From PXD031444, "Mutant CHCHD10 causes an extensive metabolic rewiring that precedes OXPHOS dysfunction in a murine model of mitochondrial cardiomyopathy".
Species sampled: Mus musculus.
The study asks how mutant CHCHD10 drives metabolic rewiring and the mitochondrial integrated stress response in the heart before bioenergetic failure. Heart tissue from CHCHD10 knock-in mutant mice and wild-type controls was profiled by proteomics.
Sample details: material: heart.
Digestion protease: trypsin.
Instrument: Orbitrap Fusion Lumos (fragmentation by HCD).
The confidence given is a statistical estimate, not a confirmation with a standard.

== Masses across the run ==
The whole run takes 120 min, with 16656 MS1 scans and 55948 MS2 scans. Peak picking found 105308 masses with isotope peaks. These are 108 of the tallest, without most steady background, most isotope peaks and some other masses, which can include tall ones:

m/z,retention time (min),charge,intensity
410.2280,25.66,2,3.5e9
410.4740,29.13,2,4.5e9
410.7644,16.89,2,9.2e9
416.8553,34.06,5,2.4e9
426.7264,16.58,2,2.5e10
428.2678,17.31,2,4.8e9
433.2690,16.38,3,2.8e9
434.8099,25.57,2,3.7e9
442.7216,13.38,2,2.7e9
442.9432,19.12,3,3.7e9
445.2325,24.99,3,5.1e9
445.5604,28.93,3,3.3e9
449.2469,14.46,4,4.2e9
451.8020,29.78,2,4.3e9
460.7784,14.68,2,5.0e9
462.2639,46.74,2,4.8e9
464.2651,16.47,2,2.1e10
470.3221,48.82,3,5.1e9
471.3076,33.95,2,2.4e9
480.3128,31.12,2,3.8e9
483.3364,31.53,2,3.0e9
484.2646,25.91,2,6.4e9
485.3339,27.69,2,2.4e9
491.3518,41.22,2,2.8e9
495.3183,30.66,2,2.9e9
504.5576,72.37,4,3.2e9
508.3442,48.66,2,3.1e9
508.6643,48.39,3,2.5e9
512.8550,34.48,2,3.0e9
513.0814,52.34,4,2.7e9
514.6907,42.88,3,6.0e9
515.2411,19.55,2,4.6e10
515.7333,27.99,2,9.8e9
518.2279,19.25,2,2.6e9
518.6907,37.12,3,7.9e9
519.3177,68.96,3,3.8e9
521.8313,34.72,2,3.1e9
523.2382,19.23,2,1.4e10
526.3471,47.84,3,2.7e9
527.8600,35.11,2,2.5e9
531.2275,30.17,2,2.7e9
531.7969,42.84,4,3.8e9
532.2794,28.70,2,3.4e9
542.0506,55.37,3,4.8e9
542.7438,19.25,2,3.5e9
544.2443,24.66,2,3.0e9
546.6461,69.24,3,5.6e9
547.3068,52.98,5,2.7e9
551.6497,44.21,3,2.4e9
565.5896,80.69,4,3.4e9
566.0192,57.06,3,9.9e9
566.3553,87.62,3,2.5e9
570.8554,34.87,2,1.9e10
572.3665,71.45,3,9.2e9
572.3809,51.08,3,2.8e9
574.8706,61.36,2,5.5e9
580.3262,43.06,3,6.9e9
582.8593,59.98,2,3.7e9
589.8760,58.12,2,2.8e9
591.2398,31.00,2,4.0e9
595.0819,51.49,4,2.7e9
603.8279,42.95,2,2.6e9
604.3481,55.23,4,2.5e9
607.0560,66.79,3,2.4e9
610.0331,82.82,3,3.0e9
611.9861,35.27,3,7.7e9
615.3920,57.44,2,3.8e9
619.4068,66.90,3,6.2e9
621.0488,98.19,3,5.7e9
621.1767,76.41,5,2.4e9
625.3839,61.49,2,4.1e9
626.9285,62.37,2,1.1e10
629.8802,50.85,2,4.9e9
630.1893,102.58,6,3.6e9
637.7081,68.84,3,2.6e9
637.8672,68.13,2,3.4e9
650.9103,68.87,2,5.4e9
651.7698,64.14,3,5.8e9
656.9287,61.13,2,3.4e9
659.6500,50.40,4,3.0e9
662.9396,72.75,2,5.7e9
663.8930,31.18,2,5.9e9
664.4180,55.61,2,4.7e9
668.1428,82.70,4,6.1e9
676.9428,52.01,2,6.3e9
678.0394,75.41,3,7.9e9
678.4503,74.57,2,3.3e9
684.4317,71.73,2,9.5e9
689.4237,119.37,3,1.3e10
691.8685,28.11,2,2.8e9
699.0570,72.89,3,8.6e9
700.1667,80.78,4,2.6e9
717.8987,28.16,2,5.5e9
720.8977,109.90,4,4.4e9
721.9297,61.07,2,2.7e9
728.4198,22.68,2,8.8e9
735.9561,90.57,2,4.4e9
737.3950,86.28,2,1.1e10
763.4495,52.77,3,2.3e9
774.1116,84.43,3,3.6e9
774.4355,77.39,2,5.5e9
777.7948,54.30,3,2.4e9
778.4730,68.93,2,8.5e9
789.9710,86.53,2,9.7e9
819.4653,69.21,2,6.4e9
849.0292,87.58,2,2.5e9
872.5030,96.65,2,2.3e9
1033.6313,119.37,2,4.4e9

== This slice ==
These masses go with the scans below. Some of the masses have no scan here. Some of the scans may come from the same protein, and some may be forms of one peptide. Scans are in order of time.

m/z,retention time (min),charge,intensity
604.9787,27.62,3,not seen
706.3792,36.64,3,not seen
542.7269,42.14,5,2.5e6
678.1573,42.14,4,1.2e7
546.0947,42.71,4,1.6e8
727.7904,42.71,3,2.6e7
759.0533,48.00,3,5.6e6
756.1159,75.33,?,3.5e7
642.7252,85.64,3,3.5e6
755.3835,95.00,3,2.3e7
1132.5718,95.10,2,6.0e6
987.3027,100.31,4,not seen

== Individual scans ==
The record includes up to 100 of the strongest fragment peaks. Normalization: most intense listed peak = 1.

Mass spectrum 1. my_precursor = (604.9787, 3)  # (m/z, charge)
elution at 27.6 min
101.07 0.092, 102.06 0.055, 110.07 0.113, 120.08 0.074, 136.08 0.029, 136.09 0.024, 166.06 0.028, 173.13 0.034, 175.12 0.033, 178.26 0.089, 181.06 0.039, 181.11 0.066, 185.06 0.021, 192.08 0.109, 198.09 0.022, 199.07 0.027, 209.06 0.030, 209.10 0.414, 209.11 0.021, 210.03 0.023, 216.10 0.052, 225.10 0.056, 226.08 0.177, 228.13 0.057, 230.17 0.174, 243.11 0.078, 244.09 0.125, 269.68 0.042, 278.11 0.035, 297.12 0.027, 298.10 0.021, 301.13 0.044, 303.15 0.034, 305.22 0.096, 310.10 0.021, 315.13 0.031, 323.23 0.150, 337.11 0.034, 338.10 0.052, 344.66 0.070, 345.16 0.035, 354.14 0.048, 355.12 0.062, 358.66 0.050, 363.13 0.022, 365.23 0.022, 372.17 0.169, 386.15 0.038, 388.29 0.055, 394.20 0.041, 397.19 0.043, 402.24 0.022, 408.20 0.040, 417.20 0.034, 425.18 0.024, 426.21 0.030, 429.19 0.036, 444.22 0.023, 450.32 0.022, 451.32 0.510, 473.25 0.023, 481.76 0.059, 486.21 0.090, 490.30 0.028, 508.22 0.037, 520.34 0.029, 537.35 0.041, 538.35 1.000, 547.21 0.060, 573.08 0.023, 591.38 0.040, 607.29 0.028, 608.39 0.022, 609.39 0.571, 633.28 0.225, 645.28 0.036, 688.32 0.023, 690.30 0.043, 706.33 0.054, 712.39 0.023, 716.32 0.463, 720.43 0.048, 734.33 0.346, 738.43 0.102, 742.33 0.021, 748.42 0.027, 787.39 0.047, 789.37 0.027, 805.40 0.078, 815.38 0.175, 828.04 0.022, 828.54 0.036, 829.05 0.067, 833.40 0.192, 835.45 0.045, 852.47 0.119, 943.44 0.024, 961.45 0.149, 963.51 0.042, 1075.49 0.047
Call: AHYGGFTVQNEASK(+304.21) - 99%
Protein: Fibrinogen beta chain (Fgb, Q8K0E8)
Fragment assignments: [(451.32, "y1 +K(+304.21)"), (538.35, "y2 +S"), (269.68, "y2 2+"), (609.39, "y3 +A"), (738.43, "y4 +E"), (852.47, "y5 +N"), (209.10, "b2 +AH"), (372.17, "b3 +Y"), (429.19, "b4 +G"), (486.21, "b5 +G"), (633.28, "b6 +F"), (734.33, "b7 +T"), (833.40, "b8 +V"), (417.20, "b8 2+"), (961.45, "b9 +Q"), (1075.49, "b10 +N"), (520.34, "y2-H2O"), (591.38, "y3-H2O"), (720.43, "y4-H2O"), (835.45, "y5-NH3"), (963.51, "y6-NH3"), (481.76, "y6-H2O 2+"), (716.32, "b7-H2O"), (358.66, "b7-H2O 2+"), (815.38, "b8-H2O"), (408.20, "b8-H2O 2+"), (943.44, "b9-H2O"), (181.11, "a2"), (706.33, "a7"), (805.40, "a8"), (216.10, "internal NE-CO"), (226.08, "internal NE-H2O"), (228.13, "internal VQ"), (243.11, "internal QN"), (244.09, "internal NE"), (278.11, "internal YGG"), (297.12, "internal NEA-H2O"), (301.13, "internal HY"), (315.13, "internal NEA"), (425.18, "internal YGGF"), (101.07, "immonium Q"), (102.06, "immonium E"), (110.07, "immonium H"), (120.08, "immonium F"), (136.08, "immonium Y"), (305.22, "cleaved tag")]

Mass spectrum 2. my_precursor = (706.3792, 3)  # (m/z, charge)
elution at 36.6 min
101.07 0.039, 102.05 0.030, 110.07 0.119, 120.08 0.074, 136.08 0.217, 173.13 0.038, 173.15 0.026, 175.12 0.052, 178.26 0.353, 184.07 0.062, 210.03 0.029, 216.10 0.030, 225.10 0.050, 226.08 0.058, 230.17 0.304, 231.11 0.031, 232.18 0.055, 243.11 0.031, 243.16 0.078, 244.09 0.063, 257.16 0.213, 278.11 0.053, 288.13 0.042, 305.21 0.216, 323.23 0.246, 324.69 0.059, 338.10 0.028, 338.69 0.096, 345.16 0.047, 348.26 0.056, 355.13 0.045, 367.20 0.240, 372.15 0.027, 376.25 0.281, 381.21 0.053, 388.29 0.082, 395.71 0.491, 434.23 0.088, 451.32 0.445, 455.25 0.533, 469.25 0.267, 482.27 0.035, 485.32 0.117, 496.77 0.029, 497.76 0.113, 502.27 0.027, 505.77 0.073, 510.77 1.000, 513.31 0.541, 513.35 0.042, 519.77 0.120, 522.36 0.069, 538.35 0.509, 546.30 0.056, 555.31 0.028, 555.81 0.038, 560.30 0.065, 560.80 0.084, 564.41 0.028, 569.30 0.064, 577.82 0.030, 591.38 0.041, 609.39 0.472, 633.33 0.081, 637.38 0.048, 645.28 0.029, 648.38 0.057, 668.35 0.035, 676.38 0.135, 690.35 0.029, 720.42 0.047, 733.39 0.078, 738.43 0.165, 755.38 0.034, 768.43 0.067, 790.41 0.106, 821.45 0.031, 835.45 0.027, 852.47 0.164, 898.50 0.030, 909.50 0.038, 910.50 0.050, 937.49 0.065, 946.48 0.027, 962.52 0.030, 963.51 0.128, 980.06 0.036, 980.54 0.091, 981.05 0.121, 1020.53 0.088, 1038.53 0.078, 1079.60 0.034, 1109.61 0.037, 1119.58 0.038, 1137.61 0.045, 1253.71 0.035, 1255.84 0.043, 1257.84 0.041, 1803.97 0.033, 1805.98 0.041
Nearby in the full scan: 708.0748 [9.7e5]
Relative to scan 1, this peptide measures about 304.20 Da heavier. Recurring here: that scan's y1, y2, y3, y4 and y5. Moved by the same mass: scan 1's b2 to 513.31, b3 to 676.38, b4 to 733.39, b5 to 790.41, b6 to 937.49.
Call: (+304.21)-AHYGGFTVQNEASK(+304.21) - 99%
Protein: Fibrinogen beta chain (Fgb, Q8K0E8)
Fragment assignments: [(451.32, "y1 +K(+304.21)"), (538.35, "y2 +S"), (609.39, "y3 +A"), (738.43, "y4 +E"), (852.47, "y5 +N"), (980.54, "y6 +Q"), (1079.60, "y7 +V"), (376.25, "b1 +(+304.21)-A"), (513.31, "b2 +H"), (257.16, "b2 2+"), (676.38, "b3 +Y"), (338.69, "b3 2+"), (733.39, "b4 +G"), (367.20, "b4 2+"), (790.41, "b5 +G"), (395.71, "b5 2+"), (937.49, "b6 +F"), (469.25, "b6 2+"), (1038.53, "b7 +T"), (519.77, "b7 2+"), (1137.61, "b8 +V"), (569.30, "b8 2+"), (633.33, "b9 2+ +Q"), (690.35, "b10 2+ +N"), (591.38, "y3-H2O"), (720.42, "y4-H2O"), (835.45, "y5-NH3"), (962.52, "y6-H2O"), (963.51, "y6-NH3"), (1020.53, "b7-H2O"), (510.77, "b7-H2O 2+"), (1119.58, "b8-H2O"), (560.30, "b8-H2O 2+"), (348.26, "a1"), (485.32, "a2"), (648.38, "a3"), (1109.61, "a8"), (216.10, "internal NE-CO"), (226.08, "internal NE-H2O"), (243.11, "internal QN"), (244.09, "internal NE"), (278.11, "internal YGG"), (372.15, "internal QNE"), (101.07, "immonium Q"), (102.05, "immonium E"), (110.07, "immonium H"), (120.08, "immonium F"), (136.08, "immonium Y"), (305.21, "cleaved tag"), (560.80, "b8-H2O 2+ 13C")]

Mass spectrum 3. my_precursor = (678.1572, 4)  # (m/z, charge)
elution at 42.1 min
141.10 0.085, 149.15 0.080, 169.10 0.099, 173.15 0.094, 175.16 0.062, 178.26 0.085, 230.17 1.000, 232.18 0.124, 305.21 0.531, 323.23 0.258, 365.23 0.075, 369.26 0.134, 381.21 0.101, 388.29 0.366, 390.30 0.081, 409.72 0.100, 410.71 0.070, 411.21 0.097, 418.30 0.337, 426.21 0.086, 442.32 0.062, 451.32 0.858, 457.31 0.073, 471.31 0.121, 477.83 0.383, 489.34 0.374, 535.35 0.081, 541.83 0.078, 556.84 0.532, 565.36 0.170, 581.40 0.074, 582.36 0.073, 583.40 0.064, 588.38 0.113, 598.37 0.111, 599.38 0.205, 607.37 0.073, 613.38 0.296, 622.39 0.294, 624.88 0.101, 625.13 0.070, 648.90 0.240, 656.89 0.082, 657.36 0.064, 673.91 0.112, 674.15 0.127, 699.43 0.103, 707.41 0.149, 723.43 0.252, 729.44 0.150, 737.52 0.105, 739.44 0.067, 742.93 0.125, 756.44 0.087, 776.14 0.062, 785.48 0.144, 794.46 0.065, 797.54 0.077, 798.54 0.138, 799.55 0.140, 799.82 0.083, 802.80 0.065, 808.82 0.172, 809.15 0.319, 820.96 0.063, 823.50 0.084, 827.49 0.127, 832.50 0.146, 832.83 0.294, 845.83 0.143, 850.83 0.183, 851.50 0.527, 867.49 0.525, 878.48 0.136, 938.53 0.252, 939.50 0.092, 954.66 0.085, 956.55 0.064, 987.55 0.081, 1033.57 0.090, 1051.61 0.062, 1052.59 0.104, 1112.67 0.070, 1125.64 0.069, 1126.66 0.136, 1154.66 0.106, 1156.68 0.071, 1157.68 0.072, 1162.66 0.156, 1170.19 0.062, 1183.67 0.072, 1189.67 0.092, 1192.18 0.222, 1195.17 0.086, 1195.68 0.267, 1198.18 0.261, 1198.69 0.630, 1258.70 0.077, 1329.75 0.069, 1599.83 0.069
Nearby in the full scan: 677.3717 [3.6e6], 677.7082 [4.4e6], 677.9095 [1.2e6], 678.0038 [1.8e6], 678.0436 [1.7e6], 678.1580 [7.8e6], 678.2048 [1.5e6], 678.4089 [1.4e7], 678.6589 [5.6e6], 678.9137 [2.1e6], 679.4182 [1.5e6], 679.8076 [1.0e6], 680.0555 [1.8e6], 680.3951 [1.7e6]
Call: (+304.21)-K(+304.21)GFGNIATNEDAK(+304.21)K(+304.21) - 99%
Protein: Fibrinogen beta chain (Fgb, Q8K0E8)
Fragment assignments: [(451.32, "y1 +K(+304.21)"), (442.32, "y2 2+ +K(+304.21)"), (954.66, "y3 +A"), (477.83, "y3 2+"), (535.35, "y4 2+ +D"), (656.89, "y6 2+ +NE"), (707.41, "y7 2+ +T"), (742.93, "y8 2+ +A"), (737.52, "b1 +(+304.21)-K(+304.21)"), (369.26, "b1 2+"), (471.31, "b3 2+ +GF"), (1112.67, "b5 +GN"), (556.84, "b5 2+"), (613.38, "b6 2+ +I"), (648.90, "b7 2+ +A"), (699.43, "b8 2+ +T"), (756.44, "b9 2+ +N"), (820.96, "b10 2+ +E"), (878.48, "b11 2+ +D"), (673.91, "precursor-NH3 4+"), (305.21, "cleaved tag"), (674.15, "precursor-NH3 4+ 13C")]

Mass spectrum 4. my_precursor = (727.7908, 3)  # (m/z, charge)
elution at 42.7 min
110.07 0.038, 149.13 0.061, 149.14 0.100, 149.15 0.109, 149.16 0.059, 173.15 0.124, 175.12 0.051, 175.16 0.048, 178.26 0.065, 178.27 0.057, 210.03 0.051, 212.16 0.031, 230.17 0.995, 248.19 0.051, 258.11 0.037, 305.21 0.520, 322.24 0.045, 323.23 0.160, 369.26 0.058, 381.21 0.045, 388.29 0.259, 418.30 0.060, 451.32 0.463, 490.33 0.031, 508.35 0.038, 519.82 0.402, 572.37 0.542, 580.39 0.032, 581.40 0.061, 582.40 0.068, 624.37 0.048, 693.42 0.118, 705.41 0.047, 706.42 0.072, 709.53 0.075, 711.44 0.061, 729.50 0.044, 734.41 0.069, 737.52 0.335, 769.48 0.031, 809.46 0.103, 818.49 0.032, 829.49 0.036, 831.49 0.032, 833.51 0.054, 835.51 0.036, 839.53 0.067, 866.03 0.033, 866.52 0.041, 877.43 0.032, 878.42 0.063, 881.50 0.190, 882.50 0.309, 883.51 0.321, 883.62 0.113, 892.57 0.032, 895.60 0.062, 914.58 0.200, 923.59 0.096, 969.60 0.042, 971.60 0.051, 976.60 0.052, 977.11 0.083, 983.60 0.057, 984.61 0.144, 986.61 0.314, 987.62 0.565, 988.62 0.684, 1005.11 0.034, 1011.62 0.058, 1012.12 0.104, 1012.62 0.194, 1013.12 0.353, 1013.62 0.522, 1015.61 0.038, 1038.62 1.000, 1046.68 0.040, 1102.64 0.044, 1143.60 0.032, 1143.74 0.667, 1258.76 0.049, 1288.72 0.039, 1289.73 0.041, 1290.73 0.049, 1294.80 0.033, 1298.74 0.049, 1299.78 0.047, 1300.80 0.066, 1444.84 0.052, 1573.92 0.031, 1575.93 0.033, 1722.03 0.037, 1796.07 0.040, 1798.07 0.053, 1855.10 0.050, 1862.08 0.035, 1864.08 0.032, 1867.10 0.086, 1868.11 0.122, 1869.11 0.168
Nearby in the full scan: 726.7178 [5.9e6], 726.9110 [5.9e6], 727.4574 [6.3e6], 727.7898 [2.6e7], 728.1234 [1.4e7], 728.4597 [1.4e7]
Call: (+304.21)-K(+304.21)WDPYK(+304.21)K(+304.21) - 99%
Protein: Fibrinogen beta chain (Fgb, Q8K0E8)
Fragment assignments: [(451.32, "y1 +K(+304.21)"), (883.62, "y2 +K(+304.21)"), (1046.68, "y3 +Y"), (1143.74, "y4 +P"), (572.37, "y4 2+"), (1258.76, "y5 +D"), (1444.84, "y6 +W"), (737.52, "b1 +(+304.21)-K(+304.21)"), (369.26, "b1 2+"), (923.59, "b2 +W"), (1038.62, "b3 +D"), (519.82, "b3 2+"), (1298.74, "b5 +PY"), (866.03, "b6 2+ +K(+304.21)"), (709.53, "a1"), (895.60, "a2"), (693.42, "internal PYK(+304.21)"), (305.21, "cleaved tag")]

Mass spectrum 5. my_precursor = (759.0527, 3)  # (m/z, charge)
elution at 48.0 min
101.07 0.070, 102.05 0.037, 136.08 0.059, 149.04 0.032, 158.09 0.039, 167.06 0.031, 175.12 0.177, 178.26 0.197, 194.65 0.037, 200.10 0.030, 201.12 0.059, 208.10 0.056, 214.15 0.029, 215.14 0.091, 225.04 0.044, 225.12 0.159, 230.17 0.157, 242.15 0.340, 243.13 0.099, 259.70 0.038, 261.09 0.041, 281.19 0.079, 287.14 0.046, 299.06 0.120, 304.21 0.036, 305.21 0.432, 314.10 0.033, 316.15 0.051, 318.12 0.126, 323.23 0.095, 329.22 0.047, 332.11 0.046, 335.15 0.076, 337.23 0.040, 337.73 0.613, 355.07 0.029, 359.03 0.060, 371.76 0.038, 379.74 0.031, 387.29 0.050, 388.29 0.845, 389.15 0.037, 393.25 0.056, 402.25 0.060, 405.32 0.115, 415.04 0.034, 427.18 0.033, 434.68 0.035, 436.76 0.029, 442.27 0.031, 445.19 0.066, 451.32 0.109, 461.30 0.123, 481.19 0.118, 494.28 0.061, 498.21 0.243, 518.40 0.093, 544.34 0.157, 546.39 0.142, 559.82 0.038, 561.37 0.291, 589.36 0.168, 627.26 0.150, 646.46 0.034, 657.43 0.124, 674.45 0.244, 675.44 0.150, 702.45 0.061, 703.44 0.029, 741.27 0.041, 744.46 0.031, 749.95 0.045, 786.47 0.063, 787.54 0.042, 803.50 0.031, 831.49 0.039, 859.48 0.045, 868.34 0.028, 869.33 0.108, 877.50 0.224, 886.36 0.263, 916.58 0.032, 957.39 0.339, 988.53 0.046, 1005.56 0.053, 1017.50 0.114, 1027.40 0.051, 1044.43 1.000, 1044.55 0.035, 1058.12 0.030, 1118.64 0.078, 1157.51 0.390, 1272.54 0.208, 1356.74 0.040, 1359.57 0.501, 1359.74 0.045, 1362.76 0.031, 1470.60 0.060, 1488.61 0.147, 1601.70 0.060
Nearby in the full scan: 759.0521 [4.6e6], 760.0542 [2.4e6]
Call: IQK(+304.21)LESDISAQMEYC(+57.02)R - 99%
Protein: Fibrinogen beta chain (Fgb, Q8K0E8)
Fragment assignments: [(175.12, "y1 +R"), (335.15, "y2 +C(+57.02)"), (498.21, "y3 +Y"), (627.26, "y4 +E"), (886.36, "y6 +QM"), (957.39, "y7 +A"), (1044.43, "y8 +S"), (1157.51, "y9 +I"), (1272.54, "y10 +D"), (1359.57, "y11 +S"), (1488.61, "y12 +E"), (1601.70, "y13 +L"), (1017.50, "y14 2+ +K(+304.21)"), (242.15, "b2 +IQ"), (674.45, "b3 +K(+304.21)"), (337.73, "b3 2+"), (787.54, "b4 +L"), (916.58, "b5 +E"), (1118.64, "b7 +SD"), (559.82, "b7 2+"), (158.09, "y1-NH3"), (318.12, "y2-NH3"), (481.19, "y3-NH3"), (741.27, "y5-NH3"), (868.34, "y6-H2O"), (869.33, "y6-NH3"), (434.68, "y6-H2O 2+"), (1027.40, "y8-NH3"), (1470.60, "y12-H2O"), (225.12, "b2-NH3"), (657.43, "b3-NH3"), (329.22, "b3-NH3 2+"), (214.15, "a2"), (646.46, "a3"), (200.10, "internal AQ"), (201.12, "internal IS"), (215.14, "internal LE-CO"), (243.13, "internal LE"), (261.09, "internal ME"), (287.14, "internal SAQ"), (314.10, "internal ESD-H2O"), (316.15, "internal SDI"), (332.11, "internal ESD"), (389.15, "internal QME"), (445.19, "internal LESD"), (518.40, "internal K(+304.21)L-CO"), (546.39, "internal K(+304.21)L"), (561.37, "internal QK(+304.21)"), (675.44, "internal K(+304.21)LE"), (803.50, "internal QK(+304.21)LE"), (101.07, "immonium Q"), (102.05, "immonium E"), (136.08, "immonium Y"), (305.21, "cleaved tag")]

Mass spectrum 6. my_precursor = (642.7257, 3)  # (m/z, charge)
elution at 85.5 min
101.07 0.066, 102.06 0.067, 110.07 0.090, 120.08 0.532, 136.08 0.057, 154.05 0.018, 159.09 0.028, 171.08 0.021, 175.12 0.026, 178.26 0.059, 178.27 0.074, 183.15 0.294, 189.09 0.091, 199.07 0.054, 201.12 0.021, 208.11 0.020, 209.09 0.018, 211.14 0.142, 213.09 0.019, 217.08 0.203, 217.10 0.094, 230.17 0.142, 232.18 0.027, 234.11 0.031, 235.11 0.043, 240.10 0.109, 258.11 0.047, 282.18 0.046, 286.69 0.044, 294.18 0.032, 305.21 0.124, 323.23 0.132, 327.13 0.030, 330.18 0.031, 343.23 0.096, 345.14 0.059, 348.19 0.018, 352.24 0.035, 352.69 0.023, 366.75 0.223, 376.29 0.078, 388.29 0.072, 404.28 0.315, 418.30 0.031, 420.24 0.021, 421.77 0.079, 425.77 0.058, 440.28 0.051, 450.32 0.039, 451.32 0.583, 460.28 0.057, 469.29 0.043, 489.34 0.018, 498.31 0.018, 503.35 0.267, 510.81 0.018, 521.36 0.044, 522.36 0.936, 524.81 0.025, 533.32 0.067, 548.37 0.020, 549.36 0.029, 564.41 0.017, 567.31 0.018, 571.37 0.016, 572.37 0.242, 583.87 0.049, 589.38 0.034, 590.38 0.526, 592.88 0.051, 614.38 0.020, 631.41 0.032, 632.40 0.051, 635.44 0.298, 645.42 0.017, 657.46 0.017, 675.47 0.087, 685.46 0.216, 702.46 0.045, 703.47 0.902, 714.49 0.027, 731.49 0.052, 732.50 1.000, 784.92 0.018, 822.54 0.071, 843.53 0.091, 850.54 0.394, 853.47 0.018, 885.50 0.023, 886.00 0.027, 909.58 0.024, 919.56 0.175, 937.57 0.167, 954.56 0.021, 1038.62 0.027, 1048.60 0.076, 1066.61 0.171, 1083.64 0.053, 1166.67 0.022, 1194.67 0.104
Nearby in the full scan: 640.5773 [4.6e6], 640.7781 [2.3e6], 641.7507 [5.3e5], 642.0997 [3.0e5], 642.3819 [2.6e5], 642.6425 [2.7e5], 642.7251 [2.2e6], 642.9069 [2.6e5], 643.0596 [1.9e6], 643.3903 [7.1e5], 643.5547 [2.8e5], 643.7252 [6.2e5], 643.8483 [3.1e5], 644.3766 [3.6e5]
Call: (+304.21)-VVSLFSEQPLAK(+304.21) - 99%
Protein: Small ribosomal subunit protein mS33 (Mrps33, Q9D2R8)
Fragment assignments: [(451.32, "y1 +K(+304.21)"), (522.36, "y2 +A"), (635.44, "y3 +L"), (732.50, "y4 +P"), (366.75, "y4 2+"), (404.28, "b1 +(+304.21)-V"), (503.35, "b2 +V"), (590.38, "b3 +S"), (703.47, "b4 +L"), (850.54, "b5 +F"), (937.57, "b6 +S"), (1066.61, "b7 +E"), (1194.67, "b8 +Q"), (714.49, "y4-H2O"), (843.53, "y5-NH3"), (572.37, "b3-H2O"), (685.46, "b4-H2O"), (919.56, "b6-H2O"), (1048.60, "b7-H2O"), (376.29, "a1"), (675.47, "a4"), (822.54, "a5"), (909.58, "a6"), (1038.62, "a7"), (1166.67, "a8"), (183.15, "internal PL-CO"), (189.09, "internal SE-CO"), (199.07, "internal SE-H2O"), (201.12, "internal SL"), (211.14, "internal PL"), (217.08, "internal SE"), (217.10, "internal FS-H2O"), (235.11, "internal FS"), (240.10, "internal EQ-H2O"), (258.11, "internal EQ"), (282.18, "internal PLA"), (327.13, "internal SEQ-H2O"), (330.18, "internal SLF-H2O"), (345.14, "internal SEQ"), (348.19, "internal SLF"), (101.07, "immonium Q"), (102.06, "immonium E"), (120.08, "immonium F"), (305.21, "cleaved tag")]

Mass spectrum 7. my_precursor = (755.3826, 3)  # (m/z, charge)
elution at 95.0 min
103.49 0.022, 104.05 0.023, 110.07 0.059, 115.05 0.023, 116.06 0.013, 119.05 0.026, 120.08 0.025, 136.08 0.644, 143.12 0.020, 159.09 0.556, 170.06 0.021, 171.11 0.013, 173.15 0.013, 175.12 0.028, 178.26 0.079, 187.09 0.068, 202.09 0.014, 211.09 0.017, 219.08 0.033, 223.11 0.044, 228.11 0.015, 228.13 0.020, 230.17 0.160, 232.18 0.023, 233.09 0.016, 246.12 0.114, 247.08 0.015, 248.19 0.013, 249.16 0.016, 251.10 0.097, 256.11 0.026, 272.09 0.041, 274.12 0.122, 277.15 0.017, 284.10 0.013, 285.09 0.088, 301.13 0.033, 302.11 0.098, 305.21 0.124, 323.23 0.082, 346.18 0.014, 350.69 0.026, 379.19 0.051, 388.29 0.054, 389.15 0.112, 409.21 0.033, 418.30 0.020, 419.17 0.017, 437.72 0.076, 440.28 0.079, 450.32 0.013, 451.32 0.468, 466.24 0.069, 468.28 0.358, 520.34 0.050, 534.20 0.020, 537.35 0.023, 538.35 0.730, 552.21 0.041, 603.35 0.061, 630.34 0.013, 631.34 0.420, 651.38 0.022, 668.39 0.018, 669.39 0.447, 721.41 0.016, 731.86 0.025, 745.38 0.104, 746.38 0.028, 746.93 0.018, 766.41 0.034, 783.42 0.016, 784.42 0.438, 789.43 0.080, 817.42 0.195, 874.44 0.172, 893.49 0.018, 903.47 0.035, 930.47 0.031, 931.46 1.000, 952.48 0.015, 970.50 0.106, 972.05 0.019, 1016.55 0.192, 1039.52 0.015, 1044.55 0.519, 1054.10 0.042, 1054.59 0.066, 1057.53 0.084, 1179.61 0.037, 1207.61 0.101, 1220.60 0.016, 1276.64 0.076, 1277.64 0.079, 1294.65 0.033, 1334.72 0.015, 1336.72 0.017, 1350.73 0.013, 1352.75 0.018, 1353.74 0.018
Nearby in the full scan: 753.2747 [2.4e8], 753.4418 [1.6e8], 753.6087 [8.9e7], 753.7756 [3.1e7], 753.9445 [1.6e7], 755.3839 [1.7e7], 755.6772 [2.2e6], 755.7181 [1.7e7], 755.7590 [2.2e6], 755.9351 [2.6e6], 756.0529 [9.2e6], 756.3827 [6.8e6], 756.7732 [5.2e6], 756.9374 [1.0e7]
Call: (+304.21)-YYWGGLYSWDMSK(+304.21) - 99%
Protein: Fibrinogen beta chain (Fgb, Q8K0E8)
Fragment assignments: [(451.32, "y1 +K(+304.21)"), (538.35, "y2 +S"), (669.39, "y3 +M"), (784.42, "y4 +D"), (970.50, "y5 +W"), (1057.53, "y6 +S"), (1220.60, "y7 +Y"), (468.28, "b1 +(+304.21)-Y"), (631.34, "b2 +Y"), (817.42, "b3 +W"), (874.44, "b4 +G"), (931.46, "b5 +G"), (1044.55, "b6 +L"), (1207.61, "b7 +Y"), (1294.65, "b8 +S"), (520.34, "y2-H2O"), (651.38, "y3-H2O"), (766.41, "y4-H2O"), (952.48, "y5-H2O"), (1039.52, "y6-H2O"), (1276.64, "b8-H2O"), (440.28, "a1"), (603.35, "a2"), (789.43, "a3"), (903.47, "a5"), (1016.55, "a6"), (1179.61, "a7"), (115.05, "internal GG"), (143.12, "internal GL-CO"), (171.11, "internal GL"), (219.08, "internal MS"), (223.11, "internal YS-CO"), (228.13, "internal GGL"), (233.09, "internal YS-H2O"), (246.12, "internal SW-CO"), (247.08, "internal DM"), (249.16, "internal LY-CO"), (251.10, "internal YS"), (256.11, "internal SW-H2O"), (274.12, "internal SW"), (277.15, "internal LY"), (301.13, "internal WGG"), (302.11, "internal WD"), (389.15, "internal SWD"), (552.21, "internal YSWD"), (104.05, "immonium M"), (136.08, "immonium Y"), (159.09, "immonium W"), (305.21, "cleaved tag"), (1277.64, "b8-H2O 13C")]

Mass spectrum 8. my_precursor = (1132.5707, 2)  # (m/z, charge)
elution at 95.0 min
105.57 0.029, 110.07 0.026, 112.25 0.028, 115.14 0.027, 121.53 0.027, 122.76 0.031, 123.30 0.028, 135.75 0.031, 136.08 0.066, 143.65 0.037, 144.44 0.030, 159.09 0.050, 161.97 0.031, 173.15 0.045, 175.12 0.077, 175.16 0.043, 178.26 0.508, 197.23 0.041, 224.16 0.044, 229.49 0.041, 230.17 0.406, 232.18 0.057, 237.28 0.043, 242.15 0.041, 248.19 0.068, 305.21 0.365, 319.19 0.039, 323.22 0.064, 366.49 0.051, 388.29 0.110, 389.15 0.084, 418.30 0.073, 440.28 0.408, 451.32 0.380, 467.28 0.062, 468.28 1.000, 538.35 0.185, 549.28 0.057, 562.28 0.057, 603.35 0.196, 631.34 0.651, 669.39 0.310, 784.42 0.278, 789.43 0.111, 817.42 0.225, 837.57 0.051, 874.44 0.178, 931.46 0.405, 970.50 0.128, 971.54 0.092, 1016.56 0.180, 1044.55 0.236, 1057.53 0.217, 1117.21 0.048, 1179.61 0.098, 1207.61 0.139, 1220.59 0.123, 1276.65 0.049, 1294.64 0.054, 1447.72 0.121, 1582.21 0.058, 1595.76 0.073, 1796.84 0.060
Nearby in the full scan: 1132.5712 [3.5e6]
The same neutral mass as scan 7, at another charge and at about the same time. Recurring here: scan 7's b8, y1, y2, y3, y4, y5, y6 and y7.
Call: (+304.21)-YYWGGLYSWDMSK(+304.21) - 99%
Protein: Fibrinogen beta chain (Fgb, Q8K0E8)
Fragment assignments: [(451.32, "y1 +K(+304.21)"), (538.35, "y2 +S"), (669.39, "y3 +M"), (784.42, "y4 +D"), (970.50, "y5 +W"), (1057.53, "y6 +S"), (1220.59, "y7 +Y"), (1447.72, "y10 +GGL"), (468.28, "b1 +(+304.21)-Y"), (631.34, "b2 +Y"), (817.42, "b3 +W"), (874.44, "b4 +G"), (931.46, "b5 +G"), (1044.55, "b6 +L"), (1207.61, "b7 +Y"), (1294.64, "b8 +S"), (1595.76, "b10 +WD"), (440.28, "a1"), (603.35, "a2"), (789.43, "a3"), (1179.61, "a7"), (389.15, "internal SWD"), (136.08, "immonium Y"), (159.09, "immonium W"), (305.21, "cleaved tag")]

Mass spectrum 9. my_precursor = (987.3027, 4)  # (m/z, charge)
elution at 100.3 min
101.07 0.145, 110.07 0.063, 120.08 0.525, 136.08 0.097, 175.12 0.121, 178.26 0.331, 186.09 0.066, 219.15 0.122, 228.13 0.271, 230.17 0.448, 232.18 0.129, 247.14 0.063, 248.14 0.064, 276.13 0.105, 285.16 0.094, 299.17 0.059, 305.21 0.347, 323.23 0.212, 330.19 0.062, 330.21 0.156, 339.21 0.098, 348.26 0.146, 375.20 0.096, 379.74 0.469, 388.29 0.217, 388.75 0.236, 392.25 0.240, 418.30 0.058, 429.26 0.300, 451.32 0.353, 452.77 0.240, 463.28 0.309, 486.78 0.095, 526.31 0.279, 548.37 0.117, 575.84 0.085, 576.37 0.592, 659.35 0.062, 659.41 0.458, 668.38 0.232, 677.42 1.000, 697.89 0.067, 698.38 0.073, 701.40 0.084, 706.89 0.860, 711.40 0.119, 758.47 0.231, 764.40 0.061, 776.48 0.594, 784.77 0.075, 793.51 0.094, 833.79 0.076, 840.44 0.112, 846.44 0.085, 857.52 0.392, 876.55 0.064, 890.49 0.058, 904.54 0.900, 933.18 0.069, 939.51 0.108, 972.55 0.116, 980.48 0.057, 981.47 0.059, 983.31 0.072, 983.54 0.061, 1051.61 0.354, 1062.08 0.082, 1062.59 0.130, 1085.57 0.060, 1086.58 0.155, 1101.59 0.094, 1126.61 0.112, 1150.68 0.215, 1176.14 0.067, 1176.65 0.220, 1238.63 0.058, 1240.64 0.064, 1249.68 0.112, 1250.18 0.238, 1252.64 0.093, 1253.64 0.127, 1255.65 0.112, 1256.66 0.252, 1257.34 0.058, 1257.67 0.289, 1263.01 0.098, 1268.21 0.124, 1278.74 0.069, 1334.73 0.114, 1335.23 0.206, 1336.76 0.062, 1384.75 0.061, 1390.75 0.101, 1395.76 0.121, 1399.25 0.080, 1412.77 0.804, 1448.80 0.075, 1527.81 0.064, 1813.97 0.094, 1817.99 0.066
Call: (+304.21)-SALTVQFVQGIFVEK(+304.21)YDPTIEDSYRK(+304.21) - 99%
Protein: Ras-related protein Rap-1A (Rap1a, P62835) (or a close relative)
Fragment assignments: [(451.32, "y1 +K(+304.21)"), (857.52, "y4 +SYR"), (429.26, "y4 2+"), (972.55, "y5 +D"), (486.78, "y5 2+"), (1101.59, "y6 +E"), (1412.77, "y9 +PTI"), (706.89, "y9 2+"), (1527.81, "y10 +D"), (764.40, "y10 2+"), (1062.08, "y12 2+ +K(+304.21)Y"), (1126.61, "y13 2+ +E"), (1176.14, "y14 2+ +V"), (1249.68, "y15 2+ +F"), (1334.73, "y17 2+ +GI"), (392.25, "b1 +(+304.21)-S"), (463.28, "b2 +A"), (576.37, "b3 +L"), (677.42, "b4 +T"), (776.48, "b5 +V"), (904.54, "b6 +Q"), (1051.61, "b7 +F"), (1150.68, "b8 +V"), (1278.74, "b9 +Q"), (1395.76, "y9-NH3"), (697.89, "y9-H2O 2+"), (698.38, "y9-NH3 2+"), (659.41, "b4-H2O"), (758.47, "b5-H2O"), (548.37, "a3"), (876.55, "a6"), (186.09, "internal QG"), (219.15, "internal FV-CO"), (228.13, "internal VQ"), (247.14, "internal FV"), (248.14, "internal QF-CO"), (276.13, "internal QF"), (285.16, "internal VQG"), (299.17, "internal QGI"), (375.20, "internal VQF"), (711.40, "internal K(+304.21)YD"), (840.44, "internal EK(+304.21)YD"), (101.07, "immonium Q"), (120.08, "immonium F"), (136.08, "immonium Y"), (305.21, "cleaved tag"), (1062.59, "y12 2+ 13C"), (1250.18, "y15 2+ 13C"), (1335.23, "y17 2+ 13C")]

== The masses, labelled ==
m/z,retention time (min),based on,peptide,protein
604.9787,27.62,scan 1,AHYGGFTVQNEASK(+304.21),Fgb
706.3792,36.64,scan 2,(+304.21)-AHYGGFTVQNEASK(+304.21),Fgb
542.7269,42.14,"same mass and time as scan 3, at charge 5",(+304.21)-K(+304.21)GFGNIATNEDAK(+304.21)K(+304.21),Fgb
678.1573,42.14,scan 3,(+304.21)-K(+304.21)GFGNIATNEDAK(+304.21)K(+304.21),Fgb
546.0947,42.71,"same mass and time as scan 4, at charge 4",(+304.21)-K(+304.21)WDPYK(+304.21)K(+304.21),Fgb
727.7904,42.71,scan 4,(+304.21)-K(+304.21)WDPYK(+304.21)K(+304.21),Fgb
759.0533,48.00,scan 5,IQK(+304.21)LESDISAQMEYC(+57.02)R,Fgb
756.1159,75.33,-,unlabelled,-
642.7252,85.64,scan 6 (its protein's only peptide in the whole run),(+304.21)-VVSLFSEQPLAK(+304.21),Mrps33 (rests on one peptide)
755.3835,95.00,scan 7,(+304.21)-YYWGGLYSWDMSK(+304.21),Fgb
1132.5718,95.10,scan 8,(+304.21)-YYWGGLYSWDMSK(+304.21),Fgb
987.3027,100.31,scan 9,(+304.21)-SALTVQFVQGIFVEK(+304.21)YDPTIEDSYRK(+304.21),Rap1a (or a close relative)

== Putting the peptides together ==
- Scans 1, 2, 3, 4, 5, 7 and 8: 5 peptides of Fibrinogen beta chain (Fgb, Q8K0E8). These scans cover residues 199-214, 285-304, 344-357 and 436-448 of its 481 residues.